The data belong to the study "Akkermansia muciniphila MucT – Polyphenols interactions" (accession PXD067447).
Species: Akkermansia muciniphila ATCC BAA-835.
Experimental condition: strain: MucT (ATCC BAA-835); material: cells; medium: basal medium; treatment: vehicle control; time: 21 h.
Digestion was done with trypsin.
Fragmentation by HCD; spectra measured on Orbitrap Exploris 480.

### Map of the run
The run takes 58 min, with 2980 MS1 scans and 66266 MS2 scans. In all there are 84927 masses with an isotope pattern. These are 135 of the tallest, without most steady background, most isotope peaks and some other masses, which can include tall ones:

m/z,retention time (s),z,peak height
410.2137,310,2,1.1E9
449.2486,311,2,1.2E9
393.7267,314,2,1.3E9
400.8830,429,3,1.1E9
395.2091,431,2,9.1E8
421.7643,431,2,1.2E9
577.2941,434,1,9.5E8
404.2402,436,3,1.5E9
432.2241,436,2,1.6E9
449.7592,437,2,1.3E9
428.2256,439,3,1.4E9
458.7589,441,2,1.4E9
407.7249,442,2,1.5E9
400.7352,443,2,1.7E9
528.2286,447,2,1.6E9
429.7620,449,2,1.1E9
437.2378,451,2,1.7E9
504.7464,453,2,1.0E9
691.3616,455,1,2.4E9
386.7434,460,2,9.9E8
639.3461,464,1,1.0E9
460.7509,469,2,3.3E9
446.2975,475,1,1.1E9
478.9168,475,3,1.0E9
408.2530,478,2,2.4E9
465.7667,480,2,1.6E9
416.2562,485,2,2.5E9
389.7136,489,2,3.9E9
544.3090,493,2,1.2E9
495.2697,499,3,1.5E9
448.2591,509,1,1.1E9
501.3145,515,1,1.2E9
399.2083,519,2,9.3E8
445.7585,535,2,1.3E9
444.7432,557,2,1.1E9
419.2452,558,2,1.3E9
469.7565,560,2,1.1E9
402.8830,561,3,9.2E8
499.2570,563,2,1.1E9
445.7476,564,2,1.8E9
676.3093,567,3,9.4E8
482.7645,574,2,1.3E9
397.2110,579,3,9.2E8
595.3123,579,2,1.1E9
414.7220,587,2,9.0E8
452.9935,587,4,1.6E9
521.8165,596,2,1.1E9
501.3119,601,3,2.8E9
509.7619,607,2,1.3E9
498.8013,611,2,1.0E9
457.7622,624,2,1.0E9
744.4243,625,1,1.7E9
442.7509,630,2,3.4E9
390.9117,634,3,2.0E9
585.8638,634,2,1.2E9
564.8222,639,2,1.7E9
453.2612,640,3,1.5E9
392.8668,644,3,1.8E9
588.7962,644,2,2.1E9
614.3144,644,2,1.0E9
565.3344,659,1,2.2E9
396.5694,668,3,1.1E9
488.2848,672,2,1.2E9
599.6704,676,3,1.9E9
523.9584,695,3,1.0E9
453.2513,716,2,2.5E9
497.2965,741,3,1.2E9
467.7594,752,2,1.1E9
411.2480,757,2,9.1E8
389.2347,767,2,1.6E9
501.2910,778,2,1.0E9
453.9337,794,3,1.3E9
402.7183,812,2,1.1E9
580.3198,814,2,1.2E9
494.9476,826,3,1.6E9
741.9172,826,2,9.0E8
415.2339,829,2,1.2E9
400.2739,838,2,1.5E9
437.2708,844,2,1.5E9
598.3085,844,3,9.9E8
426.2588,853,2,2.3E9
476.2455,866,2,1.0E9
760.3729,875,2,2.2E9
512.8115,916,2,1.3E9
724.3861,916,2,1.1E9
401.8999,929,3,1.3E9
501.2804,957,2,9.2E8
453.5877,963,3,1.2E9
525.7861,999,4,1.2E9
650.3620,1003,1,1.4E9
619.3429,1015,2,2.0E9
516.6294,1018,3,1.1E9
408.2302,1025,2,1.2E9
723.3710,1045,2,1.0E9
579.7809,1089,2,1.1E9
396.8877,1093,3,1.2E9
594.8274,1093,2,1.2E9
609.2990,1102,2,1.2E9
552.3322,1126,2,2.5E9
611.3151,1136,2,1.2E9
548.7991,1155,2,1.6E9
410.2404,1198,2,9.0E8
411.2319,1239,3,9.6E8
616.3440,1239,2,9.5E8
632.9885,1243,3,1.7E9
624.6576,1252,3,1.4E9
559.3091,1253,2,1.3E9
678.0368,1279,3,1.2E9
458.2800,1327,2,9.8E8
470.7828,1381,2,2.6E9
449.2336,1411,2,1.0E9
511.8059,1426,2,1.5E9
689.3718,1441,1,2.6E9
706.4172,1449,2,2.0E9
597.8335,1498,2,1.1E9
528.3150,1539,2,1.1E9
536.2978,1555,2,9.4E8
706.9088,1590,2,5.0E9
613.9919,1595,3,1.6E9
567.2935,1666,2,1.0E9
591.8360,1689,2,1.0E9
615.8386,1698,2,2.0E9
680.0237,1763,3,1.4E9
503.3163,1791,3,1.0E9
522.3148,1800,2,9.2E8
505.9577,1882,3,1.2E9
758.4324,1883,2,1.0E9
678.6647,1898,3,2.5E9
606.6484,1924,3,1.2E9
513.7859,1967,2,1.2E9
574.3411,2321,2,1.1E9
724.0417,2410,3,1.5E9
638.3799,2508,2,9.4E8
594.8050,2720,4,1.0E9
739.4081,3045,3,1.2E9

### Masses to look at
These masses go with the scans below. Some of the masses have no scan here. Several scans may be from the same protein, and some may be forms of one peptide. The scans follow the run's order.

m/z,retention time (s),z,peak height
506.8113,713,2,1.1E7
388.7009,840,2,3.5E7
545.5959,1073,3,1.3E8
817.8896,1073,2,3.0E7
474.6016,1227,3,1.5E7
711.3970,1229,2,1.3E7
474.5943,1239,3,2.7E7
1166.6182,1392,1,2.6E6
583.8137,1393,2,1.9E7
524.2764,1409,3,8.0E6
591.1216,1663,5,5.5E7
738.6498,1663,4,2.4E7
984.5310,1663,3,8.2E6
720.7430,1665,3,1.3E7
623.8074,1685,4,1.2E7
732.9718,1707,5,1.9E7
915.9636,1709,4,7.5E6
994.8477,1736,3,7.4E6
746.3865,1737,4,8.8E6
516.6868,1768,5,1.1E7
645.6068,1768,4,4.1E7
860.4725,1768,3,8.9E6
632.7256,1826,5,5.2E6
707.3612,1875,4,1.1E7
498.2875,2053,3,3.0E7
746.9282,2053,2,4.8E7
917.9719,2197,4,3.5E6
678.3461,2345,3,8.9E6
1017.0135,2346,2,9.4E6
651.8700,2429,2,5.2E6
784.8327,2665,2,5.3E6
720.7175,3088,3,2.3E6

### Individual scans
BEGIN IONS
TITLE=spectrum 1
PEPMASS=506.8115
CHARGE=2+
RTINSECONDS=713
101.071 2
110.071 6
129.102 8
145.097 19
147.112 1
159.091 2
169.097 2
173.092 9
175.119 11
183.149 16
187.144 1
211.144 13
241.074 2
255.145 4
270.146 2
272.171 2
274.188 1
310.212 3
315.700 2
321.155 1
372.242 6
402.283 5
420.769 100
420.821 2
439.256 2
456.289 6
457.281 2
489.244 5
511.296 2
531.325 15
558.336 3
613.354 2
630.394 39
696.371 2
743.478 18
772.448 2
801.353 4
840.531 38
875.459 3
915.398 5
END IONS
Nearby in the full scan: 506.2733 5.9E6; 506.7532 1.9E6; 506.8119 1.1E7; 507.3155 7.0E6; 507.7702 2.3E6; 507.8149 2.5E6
Likeliest peptide: TAPLVEKVR [very high]
Protein: Aspartyl/glutamyl-tRNA(Asn/Gln) amidotransferase subunit B (gatB, B2UMA7)
Fragment annotation:
| m/z | ion |
|---|---|
| 175.12 | y1 +R |
| 274.19 | y2 +V |
| 402.28 | y3 +K |
| 531.33 | y4 +E |
| 630.39 | y5 +V |
| 315.70 | y5^2 |
| 743.48 | y6 +L |
| 372.24 | y6^2 |
| 840.53 | y7 +P |
| 420.77 | y7^2 |
| 456.29 | y8^2 +A |
| 173.09 | b2 +TA |
| 270.15 | b3 +P |
| 145.10 | a2 |
| 169.10 | int(AP) |
| 183.15 | int(PL-CO) |
| 211.14 | int(PL) |
| 310.21 | int(PLV) |
| 439.26 | int(PLVE) |

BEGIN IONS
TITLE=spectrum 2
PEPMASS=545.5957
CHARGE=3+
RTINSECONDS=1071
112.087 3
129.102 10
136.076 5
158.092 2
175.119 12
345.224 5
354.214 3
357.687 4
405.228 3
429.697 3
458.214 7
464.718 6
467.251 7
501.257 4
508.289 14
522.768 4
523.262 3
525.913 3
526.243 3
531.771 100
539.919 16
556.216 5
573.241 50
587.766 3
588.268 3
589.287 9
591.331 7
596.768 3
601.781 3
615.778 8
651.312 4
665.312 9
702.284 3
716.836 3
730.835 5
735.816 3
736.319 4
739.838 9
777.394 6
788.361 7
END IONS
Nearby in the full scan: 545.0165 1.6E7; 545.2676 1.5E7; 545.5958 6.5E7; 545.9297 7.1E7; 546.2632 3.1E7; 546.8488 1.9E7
Likeliest peptide: RWDDERGESVVMR [very high]
Protein: Aspartyl/glutamyl-tRNA(Asn/Gln) amidotransferase subunit B (gatB, B2UMA7)
Fragment annotation:
| m/z | ion |
|---|---|
| 175.12 | y1 +R |
| 405.23 | y3 +VM |
| 591.33 | y5 +SV |
| 777.39 | y7 +GE |
| 467.25 | y8^2 +R |
| 531.77 | y9^2 +E |
| 589.29 | y10^2 +D |
| 739.84 | y12^2 +WD |
| 458.21 | b3 +RWD |
| 573.24 | b4 +D |
| 702.28 | b5 +E |
| 429.70 | b6^2 +R |
| 615.78 | b10^2 |
| 665.31 | b11^2 +V |
| 730.84 | b12^2 +M |
| 158.09 | y1-NH3 |
| 522.77 | y9-H2O^2 |
| 523.26 | y9-NH3^2 |
| 556.22 | b4-NH3 |
| 539.92 | prec-NH3^3 |
| 112.09 | imm. R-NH3 |

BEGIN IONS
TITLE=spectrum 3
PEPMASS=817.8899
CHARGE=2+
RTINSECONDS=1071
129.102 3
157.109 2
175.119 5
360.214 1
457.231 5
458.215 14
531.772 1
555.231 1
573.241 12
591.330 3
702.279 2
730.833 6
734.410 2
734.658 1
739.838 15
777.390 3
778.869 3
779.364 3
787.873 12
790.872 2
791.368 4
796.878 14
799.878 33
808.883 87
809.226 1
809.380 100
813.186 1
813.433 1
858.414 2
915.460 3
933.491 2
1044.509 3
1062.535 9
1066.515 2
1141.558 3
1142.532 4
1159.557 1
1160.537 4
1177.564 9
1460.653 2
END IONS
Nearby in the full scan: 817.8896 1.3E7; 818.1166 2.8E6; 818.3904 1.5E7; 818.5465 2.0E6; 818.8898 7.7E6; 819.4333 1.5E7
Same neutral mass as scan 2, in a different charge state and at about the same time. The peaks in common include scan 2's b4, b5, b12^2, y1, y5, y7, y9^2 and y12^2.
Likeliest peptide: RWDDERGESVVMR [very high]
Protein: Aspartyl/glutamyl-tRNA(Asn/Gln) amidotransferase subunit B (gatB, B2UMA7)
Fragment annotation:
| m/z | ion |
|---|---|
| 175.12 | y1 +R |
| 591.33 | y5 |
| 777.39 | y7 +GE |
| 933.49 | y8 +R |
| 1062.54 | y9 +E |
| 531.77 | y9^2 |
| 1177.56 | y10 +D |
| 739.84 | y12^2 +WD |
| 458.22 | b3 +RWD |
| 573.24 | b4 +D |
| 702.28 | b5 +E |
| 1460.65 | b12 |
| 730.83 | b12^2 |
| 157.11 | y1-H2O |
| 1159.56 | y10-H2O |
| 1160.54 | y10-NH3 |
| 555.23 | b4-H2O |
| 808.88 | prec-H2O^2 |
| 809.38 | prec-NH3^2 |

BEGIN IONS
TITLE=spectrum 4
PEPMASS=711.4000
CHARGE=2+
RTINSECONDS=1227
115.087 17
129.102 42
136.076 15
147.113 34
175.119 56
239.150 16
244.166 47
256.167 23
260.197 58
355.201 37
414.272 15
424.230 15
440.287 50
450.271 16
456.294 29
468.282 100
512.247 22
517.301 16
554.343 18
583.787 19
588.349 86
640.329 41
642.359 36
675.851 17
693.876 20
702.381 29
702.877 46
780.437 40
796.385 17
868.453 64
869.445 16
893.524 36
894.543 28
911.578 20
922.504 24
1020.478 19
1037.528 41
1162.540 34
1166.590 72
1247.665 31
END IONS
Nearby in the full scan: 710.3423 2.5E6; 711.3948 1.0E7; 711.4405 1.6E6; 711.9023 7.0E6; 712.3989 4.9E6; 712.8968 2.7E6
Likeliest peptide: VRGQIPELPQER [high]
Protein: Aspartyl/glutamyl-tRNA(Asn/Gln) amidotransferase subunit B (gatB, B2UMA7)
Fragment annotation:
| m/z | ion |
|---|---|
| 175.12 | y1 +R |
| 642.36 | y5 |
| 868.45 | y7 +PE |
| 554.34 | b5 |
| 780.44 | b7 +PE |
| 893.52 | b8 +L |
| 1247.67 | b11 +PQE |
| 512.25 | y4-NH3 |
| 239.15 | b2-NH3 |
| 424.23 | b4-NH3 |
| 702.88 | prec-NH3^2 |

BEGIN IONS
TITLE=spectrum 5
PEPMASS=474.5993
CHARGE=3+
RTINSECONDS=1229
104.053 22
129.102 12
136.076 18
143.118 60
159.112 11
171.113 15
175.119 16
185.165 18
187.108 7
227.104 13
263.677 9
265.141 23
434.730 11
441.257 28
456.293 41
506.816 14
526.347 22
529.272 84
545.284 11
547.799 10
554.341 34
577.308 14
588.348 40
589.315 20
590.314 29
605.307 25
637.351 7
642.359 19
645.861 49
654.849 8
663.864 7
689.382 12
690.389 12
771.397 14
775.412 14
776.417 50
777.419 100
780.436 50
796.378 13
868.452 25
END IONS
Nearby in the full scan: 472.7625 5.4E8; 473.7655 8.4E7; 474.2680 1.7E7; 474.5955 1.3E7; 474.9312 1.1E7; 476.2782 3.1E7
Same neutral mass as scan 4, at another charge and at about the same time. Recurring here: that scan's b5, b7, y1, y5 and y7.
Likeliest peptide: VRGQIPELPQER [very high]
Protein: Aspartyl/glutamyl-tRNA(Asn/Gln) amidotransferase subunit B (gatB, B2UMA7)
Fragment annotation:
| m/z | ion |
|---|---|
| 175.12 | y1 +R |
| 529.27 | y4 +PQE |
| 265.14 | y4^2 |
| 642.36 | y5 +L |
| 771.40 | y6 +E |
| 868.45 | y7 +P |
| 434.73 | y7^2 |
| 441.26 | b4 |
| 554.34 | b5 +I |
| 780.44 | b7 +PE |
| 526.35 | a5 |

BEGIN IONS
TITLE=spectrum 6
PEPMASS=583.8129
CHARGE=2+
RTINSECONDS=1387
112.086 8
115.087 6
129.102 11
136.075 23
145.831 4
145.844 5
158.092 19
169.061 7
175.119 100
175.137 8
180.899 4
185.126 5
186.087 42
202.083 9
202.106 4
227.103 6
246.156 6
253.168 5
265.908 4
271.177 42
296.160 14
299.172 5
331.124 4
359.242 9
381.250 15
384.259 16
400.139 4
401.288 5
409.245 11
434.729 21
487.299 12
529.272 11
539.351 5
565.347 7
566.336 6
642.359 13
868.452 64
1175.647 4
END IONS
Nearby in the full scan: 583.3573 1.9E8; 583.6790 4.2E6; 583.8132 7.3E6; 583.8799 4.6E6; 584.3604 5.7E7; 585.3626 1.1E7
Against scan 5, the neutral mass is about 255.16 Da lighter. Recurring here: that scan's y1, y4, y5, y7 and y7^2. Moved by the same mass: scan 5's b4 to 186.09 (b2 here), b5 to 299.17 (b3 here).
Likeliest peptide: GQIPELPQER [very high]
Protein: Aspartyl/glutamyl-tRNA(Asn/Gln) amidotransferase subunit B (gatB, B2UMA7)
Fragment annotation:
| m/z | ion |
|---|---|
| 175.12 | y1 +R |
| 529.27 | y4 +PQE |
| 642.36 | y5 +L |
| 868.45 | y7 +PE |
| 434.73 | y7^2 |
| 186.09 | b2 +GQ |
| 299.17 | b3 +I |
| 169.06 | b2-NH3 |
| 158.09 | a2 |
| 271.18 | a3 |
| 227.10 | int(PE) |
| 112.09 | imm. R-NH3 |

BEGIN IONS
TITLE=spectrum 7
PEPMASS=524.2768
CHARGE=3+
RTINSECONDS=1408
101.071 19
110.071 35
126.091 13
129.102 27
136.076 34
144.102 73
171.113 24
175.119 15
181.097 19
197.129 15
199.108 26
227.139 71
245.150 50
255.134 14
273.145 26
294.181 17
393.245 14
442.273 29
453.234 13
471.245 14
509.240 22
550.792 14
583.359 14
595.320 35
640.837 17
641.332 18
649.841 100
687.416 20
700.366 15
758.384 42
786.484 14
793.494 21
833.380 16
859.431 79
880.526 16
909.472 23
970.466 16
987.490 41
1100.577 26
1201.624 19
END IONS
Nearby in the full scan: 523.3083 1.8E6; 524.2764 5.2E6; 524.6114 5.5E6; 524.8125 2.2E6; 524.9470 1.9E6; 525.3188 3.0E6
Likeliest peptide: LDELIQELCPNGVK [low]
Protein: Restriction endonuclease subunit S (CXT95_03110, A0AAX0WMW6), if the peptide is right
Fragment annotation:
| m/z | ion |
|---|---|
| 859.43 | y8 |
| 987.49 | y9 +Q |
| 1100.58 | y10 +I |
| 550.79 | y10^2 |
| 471.25 | b4 |
| 129.10 | y1-H2O |
| 970.47 | y9-NH3 |
| 453.23 | b4-H2O |
| 101.07 | imm. Q |

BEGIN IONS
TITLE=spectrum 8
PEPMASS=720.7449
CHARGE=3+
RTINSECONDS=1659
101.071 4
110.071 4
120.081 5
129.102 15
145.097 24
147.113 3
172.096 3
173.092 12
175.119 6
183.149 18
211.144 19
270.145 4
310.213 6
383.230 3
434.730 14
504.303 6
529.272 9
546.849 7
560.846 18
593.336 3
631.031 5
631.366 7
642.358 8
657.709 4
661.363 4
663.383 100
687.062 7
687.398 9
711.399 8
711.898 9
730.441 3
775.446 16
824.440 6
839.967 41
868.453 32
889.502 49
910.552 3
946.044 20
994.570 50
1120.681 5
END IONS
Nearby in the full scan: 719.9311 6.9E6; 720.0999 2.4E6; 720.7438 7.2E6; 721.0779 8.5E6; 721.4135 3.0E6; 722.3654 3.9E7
Compared with scan 4, the neutral mass is about 738.43 Da heavier. The peaks in common include that scan's y1, y5 and y7.
Likeliest peptide: TAPLVEKVRGQIPELPQER [very high]
Protein: Aspartyl/glutamyl-tRNA(Asn/Gln) amidotransferase subunit B (gatB, B2UMA7)
Fragment annotation:
| m/z | ion |
|---|---|
| 175.12 | y1 +R |
| 529.27 | y4 +PQE |
| 642.36 | y5 +L |
| 868.45 | y7 +PE |
| 434.73 | y7^2 |
| 711.40 | y12^2 |
| 775.45 | y13^2 +K |
| 839.97 | y14^2 +E |
| 889.50 | y15^2 +V |
| 946.04 | y16^2 +L |
| 631.03 | y16^3 |
| 994.57 | y17^2 +P |
| 663.38 | y17^3 |
| 687.06 | y18^3 +A |
| 173.09 | b2 +TA |
| 270.15 | b3 +P |
| 383.23 | b4 +L |
| 593.34 | b6-H2O |
| 145.10 | a2 |
| 183.15 | int(PL-CO) |
| 211.14 | int(PL) |
| 310.21 | int(PLV) |
| 101.07 | imm. Q |
| 631.37 | y16^3 13C |
| 687.40 | y18^3 13C |
| 711.90 | y12^2 13C |

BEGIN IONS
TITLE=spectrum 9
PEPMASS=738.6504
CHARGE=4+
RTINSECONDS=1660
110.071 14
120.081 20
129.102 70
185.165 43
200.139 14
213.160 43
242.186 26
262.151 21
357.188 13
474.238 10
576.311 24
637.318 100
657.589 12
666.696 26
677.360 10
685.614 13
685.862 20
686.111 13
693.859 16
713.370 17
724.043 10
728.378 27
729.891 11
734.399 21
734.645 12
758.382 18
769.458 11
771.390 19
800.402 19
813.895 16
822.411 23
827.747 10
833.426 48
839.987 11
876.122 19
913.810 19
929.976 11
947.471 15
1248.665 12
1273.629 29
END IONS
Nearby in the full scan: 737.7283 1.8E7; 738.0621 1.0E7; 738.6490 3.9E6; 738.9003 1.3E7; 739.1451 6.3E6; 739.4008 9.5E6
Likeliest peptide: LVLKWEGPGLSKQEIPASAFSHGKESR [very high]
Protein: Sulfatase (Amuc_0451, B2UNH7)
Fragment annotation:
| m/z | ion |
|---|---|
| 262.15 | y2 +SR |
| 576.31 | y5 +GKE |
| 713.37 | y6 +H |
| 357.19 | y6^2 |
| 800.40 | y7 +S |
| 947.47 | y8 +F |
| 474.24 | y8^2 |
| 1273.63 | y12 |
| 637.32 | y12^2 |
| 693.86 | y13^2 +I |
| 758.38 | y14^2 +E |
| 822.41 | y15^2 +Q |
| 929.98 | y17^2 +SK |
| 728.38 | y21^3 |
| 771.39 | y22^3 +E |
| 833.43 | y23^3 +W |
| 876.12 | y24^3 +K |
| 913.81 | y25^3 +L |
| 685.61 | y25^4 |
| 213.16 | b2 +LV |
| 769.46 | b6 |
| 839.99 | b15^2 |
| 813.90 | y15-NH3^2 |
| 185.17 | a2 |
| 734.40 | prec-NH3^4 |
| 242.19 | int(LK) |
| 110.07 | imm. H |
| 120.08 | imm. F |
| 685.86 | y25^4 13C |
| 686.11 | y25^4 13C2 |
| 734.65 | prec-NH3^4 13C |

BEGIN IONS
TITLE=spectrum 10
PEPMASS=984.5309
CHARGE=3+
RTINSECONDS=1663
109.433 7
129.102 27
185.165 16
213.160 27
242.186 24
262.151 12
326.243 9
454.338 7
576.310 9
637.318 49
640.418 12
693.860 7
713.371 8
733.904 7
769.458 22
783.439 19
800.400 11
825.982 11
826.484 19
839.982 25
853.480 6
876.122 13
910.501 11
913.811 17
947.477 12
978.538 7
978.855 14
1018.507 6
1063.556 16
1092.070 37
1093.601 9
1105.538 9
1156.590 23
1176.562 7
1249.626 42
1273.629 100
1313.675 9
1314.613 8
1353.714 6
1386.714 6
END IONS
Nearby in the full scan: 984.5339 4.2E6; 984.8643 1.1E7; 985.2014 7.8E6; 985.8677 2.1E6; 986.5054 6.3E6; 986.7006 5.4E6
The same neutral mass as scan 9, at another charge and at about the same time. Recurring here: that scan's y6, y7, y8, y12, y12^2, y13^2, y24^3 and y25^3.
Likeliest peptide: LVLKWEGPGLSKQEIPASAFSHGKESR [very high]
Protein: Sulfatase (Amuc_0451, B2UNH7)
Fragment annotation:
| m/z | ion |
|---|---|
| 262.15 | y2 +SR |
| 576.31 | y5 +GKE |
| 713.37 | y6 +H |
| 800.40 | y7 +S |
| 947.48 | y8 +F |
| 1018.51 | y9 +A |
| 1105.54 | y10 +S |
| 1273.63 | y12 +PA |
| 637.32 | y12^2 |
| 1386.71 | y13 +I |
| 693.86 | y13^2 |
| 1063.56 | y20^2 |
| 1092.07 | y21^2 +G |
| 1156.59 | y22^2 +E |
| 1249.63 | y23^2 +W |
| 1313.68 | y24^2 +K |
| 876.12 | y24^3 |
| 913.81 | y25^3 +L |
| 213.16 | b2 +LV |
| 326.24 | b3 +L |
| 454.34 | b4 +K |
| 640.42 | b5 +W |
| 769.46 | b6 +E |
| 826.48 | b7 +G |
| 783.44 | b14^2 |
| 839.98 | b15^2 +I |
| 185.17 | a2 |
| 978.86 | prec-NH3^3 |
| 242.19 | int(LK) |

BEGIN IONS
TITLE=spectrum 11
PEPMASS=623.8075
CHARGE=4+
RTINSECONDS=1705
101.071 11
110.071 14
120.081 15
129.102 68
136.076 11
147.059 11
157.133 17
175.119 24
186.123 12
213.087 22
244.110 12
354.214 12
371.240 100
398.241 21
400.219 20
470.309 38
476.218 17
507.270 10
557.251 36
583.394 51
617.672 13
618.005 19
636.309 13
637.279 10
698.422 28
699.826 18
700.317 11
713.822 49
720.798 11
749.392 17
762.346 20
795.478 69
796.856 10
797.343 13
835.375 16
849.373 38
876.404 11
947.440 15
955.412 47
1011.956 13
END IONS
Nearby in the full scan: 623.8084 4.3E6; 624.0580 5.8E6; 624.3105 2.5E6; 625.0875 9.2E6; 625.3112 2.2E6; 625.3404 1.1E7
Likeliest peptide: TKEDAHDYRYFPC(pam)PDLVPVR [low]
Protein: Aspartyl/glutamyl-tRNA(Asn/Gln) amidotransferase subunit B (gatB, B2UMA7), if the peptide is right
Fragment annotation:
| m/z | ion |
|---|---|
| 175.12 | y1 +R |
| 371.24 | y3 +PV |
| 186.12 | y3^2 |
| 470.31 | y4 +V |
| 583.39 | y5 +L |
| 698.42 | y6 +D |
| 795.48 | y7 +P |
| 398.24 | y7^2 |
| 797.34 | b7 |
| 713.82 | b11^2 |
| 476.22 | b11^3 |
| 762.35 | b12^2 +P |
| 849.37 | b13^2 +C(pam) |
| 955.41 | b15^2 +PD |
| 637.28 | b15^3 |
| 1011.96 | b16^2 +L |
| 354.21 | y3-NH3 |
| 213.09 | int(PD) |
| 110.07 | imm. H |
| 120.08 | imm. F |
| 136.08 | imm. Y |

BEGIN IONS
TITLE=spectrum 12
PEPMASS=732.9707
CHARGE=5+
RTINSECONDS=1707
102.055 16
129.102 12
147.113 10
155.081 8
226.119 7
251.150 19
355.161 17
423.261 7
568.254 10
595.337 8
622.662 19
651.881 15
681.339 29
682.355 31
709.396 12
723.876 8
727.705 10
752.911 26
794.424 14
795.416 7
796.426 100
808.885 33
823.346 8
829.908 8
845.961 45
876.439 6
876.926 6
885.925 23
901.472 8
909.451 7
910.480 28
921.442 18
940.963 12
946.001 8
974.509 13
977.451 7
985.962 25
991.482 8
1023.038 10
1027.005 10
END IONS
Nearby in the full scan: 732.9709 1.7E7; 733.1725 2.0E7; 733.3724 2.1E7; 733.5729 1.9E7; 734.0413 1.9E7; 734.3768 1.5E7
Likeliest peptide: LHGMELIDADKTYEPGAEVSSDLGDRKNPVYLK [very high]
Protein: Sulfatase (Amuc_0451, B2UNH7)
Fragment annotation:
| m/z | ion |
|---|---|
| 147.11 | y1 +K |
| 423.26 | y3 +YL |
| 595.34 | y10^2 |
| 651.88 | y11^2 +L |
| 709.40 | y12^2 +D |
| 752.91 | y13^2 +S |
| 796.43 | y14^2 +S |
| 845.96 | y15^2 +V |
| 910.48 | y16^2 +E |
| 946.00 | y17^2 +A |
| 974.51 | y18^2 +G |
| 1023.04 | y19^2 +P |
| 682.36 | y19^3 |
| 251.15 | b2 +LH |
| 568.25 | b5 +GME |
| 681.34 | b6 +L |
| 794.42 | b7 +I |
| 909.45 | b8 +D |
| 808.89 | b14^2 |
| 885.93 | b16^2 +PG |
| 921.44 | b17^2 +A |
| 985.96 | b18^2 +E |
| 129.10 | y1-H2O |
| 901.47 | y16-H2O^2 |
| 977.45 | b18-NH3^2 |
| 155.08 | int(PG) |
| 226.12 | int(PGA) |
| 355.16 | int(EPGA) |
| 102.06 | imm. E |

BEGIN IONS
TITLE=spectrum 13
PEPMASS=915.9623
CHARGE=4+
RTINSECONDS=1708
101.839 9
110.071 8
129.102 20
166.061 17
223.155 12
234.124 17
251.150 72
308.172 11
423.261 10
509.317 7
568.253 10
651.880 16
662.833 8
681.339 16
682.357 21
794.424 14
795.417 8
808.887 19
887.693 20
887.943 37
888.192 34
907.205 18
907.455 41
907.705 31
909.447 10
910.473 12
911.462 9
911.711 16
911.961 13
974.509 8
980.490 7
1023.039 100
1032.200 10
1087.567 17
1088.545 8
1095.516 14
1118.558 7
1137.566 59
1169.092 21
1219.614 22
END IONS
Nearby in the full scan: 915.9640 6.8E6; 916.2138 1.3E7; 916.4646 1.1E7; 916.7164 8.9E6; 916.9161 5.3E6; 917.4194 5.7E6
Same neutral mass as scan 12, in a different charge state and at about the same time. Shared peaks include scan 12's b8, b14^2, y3, y11^2, y16^2, y18^2, y19^2 and y19^3.
Likeliest peptide: LHGMELIDADKTYEPGAEVSSDLGDRKNPVYLK [very high]
Protein: Sulfatase (Amuc_0451, B2UNH7)
Fragment annotation:
| m/z | ion |
|---|---|
| 423.26 | y3 +YLK |
| 509.32 | y8^2 |
| 651.88 | y11^2 +LGD |
| 910.47 | y16^2 |
| 974.51 | y18^2 +GA |
| 1023.04 | y19^2 +P |
| 682.36 | y19^3 |
| 1087.57 | y20^2 +E |
| 1169.09 | y21^2 +Y |
| 1219.61 | y22^2 +T |
| 1118.56 | y30^3 |
| 1137.57 | y31^3 +G |
| 887.69 | y32^4 +H |
| 251.15 | b2 +LH |
| 308.17 | b3 +G |
| 568.25 | b5 +ME |
| 681.34 | b6 +L |
| 794.42 | b7 +I |
| 909.45 | b8 +D |
| 980.49 | b9 +A |
| 1095.52 | b10 +D |
| 662.83 | b12^2 +KT |
| 808.89 | b14^2 +YE |
| 129.10 | y1-H2O |
| 223.16 | a2 |
| 911.46 | prec-H2O^4 |
| 911.71 | prec-NH3^4 |
| 110.07 | imm. H |
| 887.94 | y32^4 13C |
| 888.19 | y32^4 13C2 |
| 911.96 | prec-NH3^4 13C |

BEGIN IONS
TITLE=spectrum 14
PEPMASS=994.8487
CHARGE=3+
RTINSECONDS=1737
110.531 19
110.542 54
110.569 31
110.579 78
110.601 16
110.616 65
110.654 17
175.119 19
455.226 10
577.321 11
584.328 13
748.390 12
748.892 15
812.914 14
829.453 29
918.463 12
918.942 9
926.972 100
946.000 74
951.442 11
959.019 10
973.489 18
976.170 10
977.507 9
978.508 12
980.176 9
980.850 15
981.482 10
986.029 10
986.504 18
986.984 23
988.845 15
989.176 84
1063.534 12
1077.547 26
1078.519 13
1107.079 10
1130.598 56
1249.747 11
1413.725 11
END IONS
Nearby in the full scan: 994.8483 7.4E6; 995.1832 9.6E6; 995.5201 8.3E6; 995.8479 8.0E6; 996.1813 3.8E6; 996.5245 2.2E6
Likeliest peptide: RALHYEIQRQAEELDMGIPQIQSTR [high]
Protein: Aspartyl/glutamyl-tRNA(Asn/Gln) amidotransferase subunit B (gatB, B2UMA7)
Fragment annotation:
| m/z | ion |
|---|---|
| 175.12 | y1 +R |
| 829.45 | y7 |
| 1130.60 | y10 +MGI |
| 986.50 | y17^2 |
| 1107.08 | y19^2 +IQ |
| 1413.73 | y24^2 |
| 584.33 | b9^2 |
| 748.39 | b12^2 +QAE |
| 812.91 | b13^2 +E |
| 926.97 | b15^2 +LD |
| 1077.55 | b18^2 +MGI |
| 977.51 | y17-H2O^2 |
| 918.46 | b15-NH3^2 |
| 988.85 | prec-H2O^3 |
| 989.18 | prec-NH3^3 |
| 748.89 | b12^2 13C |

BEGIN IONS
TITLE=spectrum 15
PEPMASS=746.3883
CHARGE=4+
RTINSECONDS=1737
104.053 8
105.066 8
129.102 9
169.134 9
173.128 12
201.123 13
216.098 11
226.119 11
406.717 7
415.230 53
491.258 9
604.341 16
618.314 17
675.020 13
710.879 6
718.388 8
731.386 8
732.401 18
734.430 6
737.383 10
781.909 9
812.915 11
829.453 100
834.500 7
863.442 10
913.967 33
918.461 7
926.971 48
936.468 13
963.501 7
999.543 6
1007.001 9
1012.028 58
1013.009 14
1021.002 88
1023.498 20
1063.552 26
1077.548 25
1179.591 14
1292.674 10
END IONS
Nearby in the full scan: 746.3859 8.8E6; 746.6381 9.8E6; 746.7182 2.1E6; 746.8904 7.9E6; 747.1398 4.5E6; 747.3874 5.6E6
The same neutral mass as scan 14, at another charge and at about the same time. Shared peaks include that scan's b13^2, b15^2, b18^2 and y7.
Likeliest peptide: RALHYEIQRQAEELDMGIPQIQSTR [high]
Protein: Aspartyl/glutamyl-tRNA(Asn/Gln) amidotransferase subunit B (gatB, B2UMA7)
Fragment annotation:
| m/z | ion |
|---|---|
| 491.26 | y4 |
| 604.34 | y5 +I |
| 732.40 | y6 +Q |
| 829.45 | y7 +P |
| 415.23 | y7^2 |
| 812.92 | b13^2 |
| 926.97 | b15^2 +LD |
| 618.31 | b15^3 |
| 1021.00 | b17^2 +MG |
| 1077.55 | b18^2 +I |
| 406.72 | y7-NH3^2 |
| 918.46 | b15-NH3^2 |
| 216.10 | int(QS) |
| 226.12 | int(PQ) |
| 104.05 | imm. M |

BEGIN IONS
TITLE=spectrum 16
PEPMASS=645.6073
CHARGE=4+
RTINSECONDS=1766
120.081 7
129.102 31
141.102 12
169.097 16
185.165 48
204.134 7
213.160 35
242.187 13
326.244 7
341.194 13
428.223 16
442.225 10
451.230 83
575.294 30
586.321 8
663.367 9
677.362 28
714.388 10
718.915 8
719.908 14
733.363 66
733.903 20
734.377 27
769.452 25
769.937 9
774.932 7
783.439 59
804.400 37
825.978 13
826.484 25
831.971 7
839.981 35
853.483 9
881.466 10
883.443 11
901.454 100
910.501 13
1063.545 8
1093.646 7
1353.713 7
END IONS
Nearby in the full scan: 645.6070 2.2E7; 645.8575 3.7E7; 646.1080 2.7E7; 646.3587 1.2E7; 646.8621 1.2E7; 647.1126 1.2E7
Relative to scan 10, the neutral mass is about 372.17 Da lighter. Shared peaks include that scan's b2, b3, b7, b14^2 and b15^2. Moved by the same mass: scan 10's y5 to 204.13 (y2 here), y6 to 341.19 (y3 here), y7 to 428.22 (y4 here), y8 to 575.29 (y5 here), y10 to 733.36 (y7 here).
Likeliest peptide: LVLKWEGPGLSKQEIPASAFSHGK [very high]
Protein: Sulfatase (Amuc_0451, B2UNH7)
Fragment annotation:
| m/z | ion |
|---|---|
| 204.13 | y2 +GK |
| 341.19 | y3 +H |
| 428.22 | y4 +S |
| 575.29 | y5 +F |
| 733.36 | y7 +SA |
| 804.40 | y8 +A |
| 901.45 | y9 +P |
| 451.23 | y9^2 |
| 1063.55 | y20^2 |
| 213.16 | b2 +LV |
| 326.24 | b3 +L |
| 826.48 | b7 |
| 1093.65 | b10 +PGL |
| 718.92 | b13^2 +SKQ |
| 783.44 | b14^2 +E |
| 839.98 | b15^2 +I |
| 129.10 | y1-H2O |
| 883.44 | y9-H2O |
| 442.23 | y9-H2O^2 |
| 774.93 | b14-NH3^2 |
| 185.17 | a2 |
| 141.10 | int(PA-CO) |
| 169.10 | int(PA) |
| 242.19 | int(LK) |
| 120.08 | imm. F |

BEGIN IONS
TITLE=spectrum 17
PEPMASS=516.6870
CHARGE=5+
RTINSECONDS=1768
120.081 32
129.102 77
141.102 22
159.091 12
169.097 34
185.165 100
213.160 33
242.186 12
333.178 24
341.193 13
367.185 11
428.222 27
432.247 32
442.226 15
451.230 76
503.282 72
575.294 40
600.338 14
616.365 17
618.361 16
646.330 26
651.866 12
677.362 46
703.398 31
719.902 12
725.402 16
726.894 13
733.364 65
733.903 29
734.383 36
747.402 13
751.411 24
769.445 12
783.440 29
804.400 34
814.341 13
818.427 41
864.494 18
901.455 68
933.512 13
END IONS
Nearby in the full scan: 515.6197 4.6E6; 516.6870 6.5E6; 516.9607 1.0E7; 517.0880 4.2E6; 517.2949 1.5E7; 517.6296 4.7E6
The same neutral mass as scan 16, at another charge and at about the same time. Shared peaks include that scan's b14^2, y3, y4, y5, y7, y8, y9 and y9^2.
Likeliest peptide: LVLKWEGPGLSKQEIPASAFSHGK [high]
Protein: Sulfatase (Amuc_0451, B2UNH7)
Fragment annotation:
| m/z | ion |
|---|---|
| 341.19 | y3 +HGK |
| 428.22 | y4 +S |
| 575.29 | y5 +F |
| 646.33 | y6 +A |
| 733.36 | y7 +S |
| 367.19 | y7^2 |
| 804.40 | y8 +A |
| 901.46 | y9 +P |
| 451.23 | y9^2 |
| 213.16 | b2 +LV |
| 783.44 | b14^2 |
| 129.10 | y1-H2O |
| 442.23 | y9-H2O^2 |
| 185.17 | a2 |
| 141.10 | int(PA-CO) |
| 169.10 | int(PA) |
| 242.19 | int(LK) |
| 120.08 | imm. F |
| 159.09 | imm. W |
Likely interfering peptide: VFKGVSLDSLAVGEK (3+, m/z 516.96): y3 333.18, y4 432.25, y5 503.28, y6 616.37, b6 618.36, y7 703.40, y8 818.43

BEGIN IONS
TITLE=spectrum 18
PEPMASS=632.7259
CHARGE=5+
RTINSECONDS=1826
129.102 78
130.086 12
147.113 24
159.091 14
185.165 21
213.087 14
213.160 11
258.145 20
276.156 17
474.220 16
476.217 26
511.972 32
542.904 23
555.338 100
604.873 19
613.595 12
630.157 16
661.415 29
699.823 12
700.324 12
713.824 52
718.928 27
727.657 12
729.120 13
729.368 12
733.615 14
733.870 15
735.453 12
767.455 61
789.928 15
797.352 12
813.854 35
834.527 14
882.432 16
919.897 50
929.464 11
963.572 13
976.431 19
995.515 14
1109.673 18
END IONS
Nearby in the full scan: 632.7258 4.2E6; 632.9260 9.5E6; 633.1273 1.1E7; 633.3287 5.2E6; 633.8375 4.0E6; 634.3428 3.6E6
Likeliest peptide: TKEDAHDYRYFPCPDLVPVRTAPLVEK [high]
Protein: Aspartyl/glutamyl-tRNA(Asn/Gln) amidotransferase subunit B (gatB, B2UMA7)
Fragment annotation:
| m/z | ion |
|---|---|
| 147.11 | y1 +K |
| 276.16 | y2 +E |
| 1109.67 | y10 |
| 555.34 | y10^2 |
| 604.87 | y11^2 +V |
| 661.42 | y12^2 +L |
| 718.93 | y13^2 +D |
| 767.46 | y14^2 +P |
| 511.97 | y14^3 |
| 474.22 | b4 |
| 713.82 | b11^2 |
| 476.22 | b11^3 |
| 813.85 | b13^2 +PC |
| 542.90 | b13^3 |
| 919.90 | b15^2 +PD |
| 613.60 | b15^3 |
| 976.43 | b16^2 +L |
| 129.10 | y1-H2O |
| 130.09 | y1-NH3 |
| 258.15 | y2-H2O |
| 185.17 | int(LV-CO) |
| 213.09 | int(PD) |
| 213.16 | int(LV) |

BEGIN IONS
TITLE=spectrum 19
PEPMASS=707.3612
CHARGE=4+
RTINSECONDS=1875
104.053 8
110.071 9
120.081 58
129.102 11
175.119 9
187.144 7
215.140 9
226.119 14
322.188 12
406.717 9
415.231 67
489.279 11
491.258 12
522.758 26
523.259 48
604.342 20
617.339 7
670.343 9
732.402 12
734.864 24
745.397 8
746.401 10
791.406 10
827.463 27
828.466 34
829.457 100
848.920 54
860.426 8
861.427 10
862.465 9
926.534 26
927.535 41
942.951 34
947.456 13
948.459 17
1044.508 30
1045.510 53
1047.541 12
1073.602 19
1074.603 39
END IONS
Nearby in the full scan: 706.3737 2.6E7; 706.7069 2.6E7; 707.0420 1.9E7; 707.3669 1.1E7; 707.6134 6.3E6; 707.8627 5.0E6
Relative to scan 15, this peptide measures about 156.11 Da lighter. The peaks in common include that scan's y4, y5, y6, y7 and y7^2. Shifted by that mass, divided by the ion's charge: scan 15's b13^2 to 734.86 (b12^2 here), b15^2 to 848.92 (b14^2 here), b17^2 to 942.95 (b16^2 here).
Likeliest peptide: ALHYEIQRQAEELDMGIPQIQSTR [high]
Protein: Aspartyl/glutamyl-tRNA(Asn/Gln) amidotransferase subunit B (gatB, B2UMA7)
Fragment annotation:
| m/z | ion |
|---|---|
| 175.12 | y1 +R |
| 491.26 | y4 +QST |
| 604.34 | y5 +I |
| 732.40 | y6 +Q |
| 829.46 | y7 +P |
| 415.23 | y7^2 |
| 322.19 | b3 +ALH |
| 670.34 | b11^2 |
| 734.86 | b12^2 +E |
| 791.41 | b13^2 +L |
| 848.92 | b14^2 +D |
| 942.95 | b16^2 +MG |
| 406.72 | y7-NH3^2 |
| 226.12 | int(PQ) |
| 104.05 | imm. M |
| 110.07 | imm. H |
Likely interfering peptide: TIDRIIDVFPSDQQSQVR (3+, m/z 706.37): b2 215.14, y4 489.28, y5 617.34, y6 745.40, b7 827.46, y7 860.43, b8 926.53, y8 947.46, y9 1044.51, b9 1073.60

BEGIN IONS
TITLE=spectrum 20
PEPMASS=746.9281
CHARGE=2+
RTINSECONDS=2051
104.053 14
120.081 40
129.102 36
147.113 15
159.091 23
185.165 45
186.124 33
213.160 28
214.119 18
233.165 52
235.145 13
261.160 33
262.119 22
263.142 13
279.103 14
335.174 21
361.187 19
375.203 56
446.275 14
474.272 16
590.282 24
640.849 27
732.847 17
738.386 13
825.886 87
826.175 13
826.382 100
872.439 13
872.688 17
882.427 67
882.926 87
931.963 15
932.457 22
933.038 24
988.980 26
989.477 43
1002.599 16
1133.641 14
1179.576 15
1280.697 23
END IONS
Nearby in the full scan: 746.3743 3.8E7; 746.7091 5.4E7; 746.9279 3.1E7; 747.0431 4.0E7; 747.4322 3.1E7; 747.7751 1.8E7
Likeliest peptide: IVTEALKKALFME [high]
Protein: Aspartyl/glutamyl-tRNA(Asn/Gln) amidotransferase subunit B (gatB, B2UMA7)
Fragment annotation:
| m/z | ion |
|---|---|
| 279.10 | y2 +ME |
| 738.39 | y6 |
| 1280.70 | y11 |
| 640.85 | y11^2 |
| 213.16 | b2 +IV |
| 361.19 | y6-NH3^2 |
| 185.17 | a2 |
| 104.05 | imm. M |
| 120.08 | imm. F |

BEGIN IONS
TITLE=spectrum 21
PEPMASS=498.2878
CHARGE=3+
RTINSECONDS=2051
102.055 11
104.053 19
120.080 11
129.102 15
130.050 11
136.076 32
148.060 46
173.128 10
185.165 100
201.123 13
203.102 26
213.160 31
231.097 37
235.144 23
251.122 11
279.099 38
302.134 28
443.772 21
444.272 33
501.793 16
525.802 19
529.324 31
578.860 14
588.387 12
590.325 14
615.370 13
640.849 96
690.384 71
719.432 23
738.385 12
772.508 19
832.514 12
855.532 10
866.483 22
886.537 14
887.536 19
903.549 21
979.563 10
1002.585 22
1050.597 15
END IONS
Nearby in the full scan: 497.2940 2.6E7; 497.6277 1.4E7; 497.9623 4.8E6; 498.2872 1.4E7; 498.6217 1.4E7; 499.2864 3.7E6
Same neutral mass as scan 20, at another charge and at about the same time. Shared peaks include scan 20's b2, y2, y6 and y11^2.
Likeliest peptide: IVTEALKKALFME [very high]
Protein: Aspartyl/glutamyl-tRNA(Asn/Gln) amidotransferase subunit B (gatB, B2UMA7)
Fragment annotation:
| m/z | ion |
|---|---|
| 148.06 | y1 +E |
| 279.10 | y2 +M |
| 738.39 | y6 |
| 866.48 | y7 +K |
| 979.56 | y8 +L |
| 1050.60 | y9 +A |
| 525.80 | y9^2 |
| 590.33 | y10^2 +E |
| 640.85 | y11^2 +T |
| 690.38 | y12^2 +V |
| 213.16 | b2 +IV |
| 130.05 | y1-H2O |
| 185.17 | a2 |
| 173.13 | int(VT-CO) |
| 201.12 | int(VT) |
| 203.10 | int(TE-CO) |
| 231.10 | int(TE) |
| 302.13 | int(TEA) |
| 102.06 | imm. E |
| 104.05 | imm. M |
| 120.08 | imm. F |

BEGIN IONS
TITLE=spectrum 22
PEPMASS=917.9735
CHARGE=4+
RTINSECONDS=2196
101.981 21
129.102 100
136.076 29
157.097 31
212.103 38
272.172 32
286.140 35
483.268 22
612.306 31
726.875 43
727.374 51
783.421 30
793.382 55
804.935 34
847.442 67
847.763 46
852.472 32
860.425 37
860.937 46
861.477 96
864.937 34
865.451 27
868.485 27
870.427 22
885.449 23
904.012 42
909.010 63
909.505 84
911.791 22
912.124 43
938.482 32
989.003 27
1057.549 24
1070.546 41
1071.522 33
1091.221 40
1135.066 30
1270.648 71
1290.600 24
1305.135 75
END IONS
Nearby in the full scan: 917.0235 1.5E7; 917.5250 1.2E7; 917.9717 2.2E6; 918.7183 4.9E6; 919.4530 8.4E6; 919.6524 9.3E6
Likeliest peptide: GVELTGYVKIPEDGAYTFYLTTDENKGSKAFVR [high]
Protein: Sulfatase (Amuc_0451, B2UNH7)
Fragment annotation:
| m/z | ion |
|---|---|
| 726.88 | y13^2 |
| 783.42 | y14^2 +L |
| 864.94 | y15^2 +Y |
| 938.48 | y16^2 +F |
| 989.00 | y17^2 +T |
| 1070.55 | y18^2 +Y |
| 1305.14 | y23^2 |
| 870.43 | y23^3 |
| 157.10 | b2 +GV |
| 286.14 | b3 +E |
| 129.10 | a2 |
| 136.08 | imm. Y |
| 727.37 | y13^2 13C |

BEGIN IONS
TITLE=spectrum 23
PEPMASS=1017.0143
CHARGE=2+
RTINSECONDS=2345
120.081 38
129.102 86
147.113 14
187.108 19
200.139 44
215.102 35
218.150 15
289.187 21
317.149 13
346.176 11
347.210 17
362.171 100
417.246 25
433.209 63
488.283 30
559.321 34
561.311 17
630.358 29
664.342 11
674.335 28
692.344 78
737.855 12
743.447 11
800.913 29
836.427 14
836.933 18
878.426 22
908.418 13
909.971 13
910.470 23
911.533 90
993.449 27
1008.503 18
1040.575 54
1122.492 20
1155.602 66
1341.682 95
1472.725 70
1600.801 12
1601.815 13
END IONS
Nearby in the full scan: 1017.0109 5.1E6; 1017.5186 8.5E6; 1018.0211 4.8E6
Likeliest peptide: DVFAKMWDEPALAAAQAAK [very high]
Protein: Aspartyl/glutamyl-tRNA(Asn/Gln) amidotransferase subunit B (gatB, B2UMA7)
Fragment annotation:
| m/z | ion |
|---|---|
| 147.11 | y1 +K |
| 218.15 | y2 +A |
| 289.19 | y3 +A |
| 417.25 | y4 +Q |
| 488.28 | y5 +A |
| 559.32 | y6 +A |
| 630.36 | y7 +A |
| 743.45 | y8 +L |
| 911.53 | y10 +PA |
| 1040.58 | y11 +E |
| 1155.60 | y12 +D |
| 1341.68 | y13 +W |
| 1472.73 | y14 +M |
| 800.91 | y15^2 +K |
| 836.43 | y16^2 +A |
| 909.97 | y17^2 +F |
| 215.10 | b2 +DV |
| 362.17 | b3 +F |
| 433.21 | b4 +A |
| 692.34 | b6 +KM |
| 878.43 | b7 +W |
| 993.45 | b8 +D |
| 1122.49 | b9 +E |
| 737.86 | b13^2 |
| 129.10 | y1-H2O |
| 200.14 | y2-H2O |
| 674.34 | b6-H2O |
| 187.11 | a2 |
| 1008.50 | prec-NH3^2 |
| 347.21 | int(FAK) |
| 120.08 | imm. F |
| 836.93 | y16^2 13C |
| 910.47 | y17^2 13C |

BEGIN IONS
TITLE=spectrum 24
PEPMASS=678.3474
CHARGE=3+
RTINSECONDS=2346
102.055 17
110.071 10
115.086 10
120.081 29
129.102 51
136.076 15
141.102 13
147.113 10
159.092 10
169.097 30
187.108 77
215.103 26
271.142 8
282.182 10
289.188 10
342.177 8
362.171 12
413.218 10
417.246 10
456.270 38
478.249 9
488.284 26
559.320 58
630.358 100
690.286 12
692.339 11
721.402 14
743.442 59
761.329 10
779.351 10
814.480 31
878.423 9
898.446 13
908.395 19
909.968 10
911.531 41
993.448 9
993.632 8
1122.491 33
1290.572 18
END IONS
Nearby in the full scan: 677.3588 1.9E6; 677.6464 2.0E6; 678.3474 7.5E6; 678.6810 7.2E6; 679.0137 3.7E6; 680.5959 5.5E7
The same neutral mass as scan 23, in a different charge state and at about the same time. Shared peaks include scan 23's y3, y4, y5, y6, y7, y8, y10 and y17^2.
Likeliest peptide: DVFAKMWDEPALAAAQAAK [very high]
Protein: Aspartyl/glutamyl-tRNA(Asn/Gln) amidotransferase subunit B (gatB, B2UMA7)
Fragment annotation:
| m/z | ion |
|---|---|
| 147.11 | y1 +K |
| 289.19 | y3 +AA |
| 417.25 | y4 +Q |
| 488.28 | y5 +A |
| 559.32 | y6 +A |
| 630.36 | y7 +A |
| 743.44 | y8 +L |
| 814.48 | y9 +A |
| 911.53 | y10 +P |
| 456.27 | y10^2 |
| 909.97 | y17^2 |
| 215.10 | b2 +DV |
| 362.17 | b3 +F |
| 692.34 | b6 +AKM |
| 878.42 | b7 +W |
| 993.45 | b8 +D |
| 1122.49 | b9 +E |
| 1290.57 | b11 +PA |
| 129.10 | y1-H2O |
| 187.11 | a2 |
| 141.10 | int(PA-CO) |
| 169.10 | int(PA) |
| 271.14 | int(AAQ) |
| 282.18 | int(PAL) |
| 342.18 | int(AAAQ) |
| 478.25 | int(FAKM) |
| 102.06 | imm. E |
| 120.08 | imm. F |
| 159.09 | imm. W |

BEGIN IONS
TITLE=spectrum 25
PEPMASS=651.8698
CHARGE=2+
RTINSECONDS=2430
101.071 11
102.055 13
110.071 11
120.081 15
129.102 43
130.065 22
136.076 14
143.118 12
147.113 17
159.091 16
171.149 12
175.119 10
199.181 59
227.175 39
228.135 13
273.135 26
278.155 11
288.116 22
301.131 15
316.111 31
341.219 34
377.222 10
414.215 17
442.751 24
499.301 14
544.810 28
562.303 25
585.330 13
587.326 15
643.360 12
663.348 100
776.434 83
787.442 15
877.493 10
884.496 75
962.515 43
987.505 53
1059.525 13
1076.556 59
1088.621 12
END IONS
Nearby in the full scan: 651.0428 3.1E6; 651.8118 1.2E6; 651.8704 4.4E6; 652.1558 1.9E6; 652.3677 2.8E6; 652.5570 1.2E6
Likeliest peptide: LLNWLTGQVMK [very high]
Protein: Aspartyl/glutamyl-tRNA(Asn/Gln) amidotransferase subunit B (gatB, B2UMA7)
Fragment annotation:
| m/z | ion |
|---|---|
| 147.11 | y1 +K |
| 278.16 | y2 +M |
| 377.22 | y3 +V |
| 562.30 | y5 +GQ |
| 663.35 | y6 +T |
| 776.43 | y7 +L |
| 962.52 | y8 +W |
| 1076.56 | y9 +N |
| 227.18 | b2 +LL |
| 341.22 | b3 +N |
| 129.10 | y1-H2O |
| 1059.53 | y9-NH3 |
| 199.18 | a2 |
| 643.36 | prec-NH3^2 |
| 228.14 | int(LN) |
| 273.14 | int(NW-CO) |
| 301.13 | int(NW) |
| 414.22 | int(LNW) |
| 101.07 | imm. Q |
| 159.09 | imm. W |

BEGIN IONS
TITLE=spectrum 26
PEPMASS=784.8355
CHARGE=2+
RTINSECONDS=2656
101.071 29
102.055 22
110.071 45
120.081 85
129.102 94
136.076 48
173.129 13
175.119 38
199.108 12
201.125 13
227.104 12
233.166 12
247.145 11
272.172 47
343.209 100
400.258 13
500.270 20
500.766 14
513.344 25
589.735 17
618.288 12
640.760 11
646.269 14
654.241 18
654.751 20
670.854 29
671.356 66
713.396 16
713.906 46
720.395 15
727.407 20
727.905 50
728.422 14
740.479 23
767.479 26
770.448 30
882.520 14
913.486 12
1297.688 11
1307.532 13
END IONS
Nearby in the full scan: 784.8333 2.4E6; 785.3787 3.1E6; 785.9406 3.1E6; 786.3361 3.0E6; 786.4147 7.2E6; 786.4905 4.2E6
Likeliest peptide: no confident match

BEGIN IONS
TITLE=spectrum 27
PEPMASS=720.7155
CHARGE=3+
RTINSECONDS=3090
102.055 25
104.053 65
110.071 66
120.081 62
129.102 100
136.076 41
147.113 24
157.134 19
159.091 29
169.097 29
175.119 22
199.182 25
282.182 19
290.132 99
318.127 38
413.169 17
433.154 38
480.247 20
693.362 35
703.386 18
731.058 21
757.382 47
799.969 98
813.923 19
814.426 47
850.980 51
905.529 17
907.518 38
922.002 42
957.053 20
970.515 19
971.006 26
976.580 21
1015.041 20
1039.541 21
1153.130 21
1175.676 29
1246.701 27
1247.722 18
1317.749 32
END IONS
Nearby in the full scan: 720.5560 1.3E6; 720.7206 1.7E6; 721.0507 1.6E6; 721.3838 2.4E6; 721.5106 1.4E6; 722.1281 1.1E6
Likeliest peptide: MWDEPALAAAQAAKLLGFEK [high]
Protein: Aspartyl/glutamyl-tRNA(Asn/Gln) amidotransferase subunit B (gatB, B2UMA7)
Fragment annotation:
| m/z | ion |
|---|---|
| 147.11 | y1 +K |
| 480.25 | y4 +GFE |
| 976.58 | y9 |
| 1175.68 | y11 +AQ |
| 1317.75 | y13 +AA |
| 799.97 | y16^2 +PAL |
| 922.00 | y18^2 +DE |
| 1015.04 | y19^2 +W |
| 318.13 | b2 +MW |
| 433.15 | b3 +D |
| 129.10 | y1-H2O |
| 290.13 | a2 |
| 169.10 | int(PA) |
| 282.18 | int(PAL) |
| 413.17 | int(DEPA) |
| 102.06 | imm. E |
| 104.05 | imm. M |
| 120.08 | imm. F |
| 159.09 | imm. W |

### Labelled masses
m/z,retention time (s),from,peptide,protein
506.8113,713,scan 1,TAPLVEKVR,gatB
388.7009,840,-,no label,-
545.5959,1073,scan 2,RWDDERGESVVMR,gatB
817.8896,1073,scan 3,RWDDERGESVVMR,gatB
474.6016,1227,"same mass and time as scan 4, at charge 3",VRGQIPELPQER,gatB
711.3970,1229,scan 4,VRGQIPELPQER,gatB
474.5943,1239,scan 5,VRGQIPELPQER,gatB
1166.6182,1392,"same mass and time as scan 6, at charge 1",GQIPELPQER,gatB
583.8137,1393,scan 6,GQIPELPQER,gatB
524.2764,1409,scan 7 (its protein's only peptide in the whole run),LDELIQELCPNGVK (uncertain),"Restriction endonuclease subunit S (A0AAX0WMW6), if the peptide is right (rests on one peptide)"
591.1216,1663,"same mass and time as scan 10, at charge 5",LVLKWEGPGLSKQEIPASAFSHGKESR,Sulfatase (B2UNH7)
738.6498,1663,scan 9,LVLKWEGPGLSKQEIPASAFSHGKESR,Sulfatase (B2UNH7)
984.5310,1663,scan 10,LVLKWEGPGLSKQEIPASAFSHGKESR,Sulfatase (B2UNH7)
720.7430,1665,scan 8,TAPLVEKVRGQIPELPQER,gatB
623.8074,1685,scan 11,TKEDAHDYRYFPC(pam)PDLVPVR (only a guess),"gatB, if the peptide is right"
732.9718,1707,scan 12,LHGMELIDADKTYEPGAEVSSDLGDRKNPVYLK,Sulfatase (B2UNH7)
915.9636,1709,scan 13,LHGMELIDADKTYEPGAEVSSDLGDRKNPVYLK,Sulfatase (B2UNH7)
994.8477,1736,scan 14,RALHYEIQRQAEELDMGIPQIQSTR,gatB
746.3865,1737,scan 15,RALHYEIQRQAEELDMGIPQIQSTR,gatB
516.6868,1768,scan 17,LVLKWEGPGLSKQEIPASAFSHGK,Sulfatase (B2UNH7)
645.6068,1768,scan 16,LVLKWEGPGLSKQEIPASAFSHGK,Sulfatase (B2UNH7)
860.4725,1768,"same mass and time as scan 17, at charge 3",LVLKWEGPGLSKQEIPASAFSHGK,Sulfatase (B2UNH7)
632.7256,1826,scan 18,TKEDAHDYRYFPCPDLVPVRTAPLVEK,gatB
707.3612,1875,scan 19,ALHYEIQRQAEELDMGIPQIQSTR,gatB
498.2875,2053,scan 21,IVTEALKKALFME,gatB
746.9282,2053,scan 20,IVTEALKKALFME,gatB
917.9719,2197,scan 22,GVELTGYVKIPEDGAYTFYLTTDENKGSKAFVR,Sulfatase (B2UNH7)
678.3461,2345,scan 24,DVFAKMWDEPALAAAQAAK,gatB
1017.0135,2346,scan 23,DVFAKMWDEPALAAAQAAK,gatB
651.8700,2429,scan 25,LLNWLTGQVMK,gatB
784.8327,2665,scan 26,no label,-
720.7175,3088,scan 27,MWDEPALAAAQAAKLLGFEK,gatB

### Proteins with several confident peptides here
- Scans 1, 2, 3, 4, 5, 6, 8, 14, 15, 18, 19, 20, 21, 23, 24, 25 and 27: 12 peptides of Aspartyl/glutamyl-tRNA(Asn/Gln) amidotransferase subunit B (gatB, B2UMA7). These scans cover residues 236-312, 401-425, 456-466 and 476-488 of its 488 residues. Scan 11 may belong here too.
- Scans 9, 10, 12, 13, 16, 17 and 22: 4 peptides of Sulfatase (Amuc_0451, B2UNH7). These scans cover residues 608-673 and 693-719 of its 719 residues.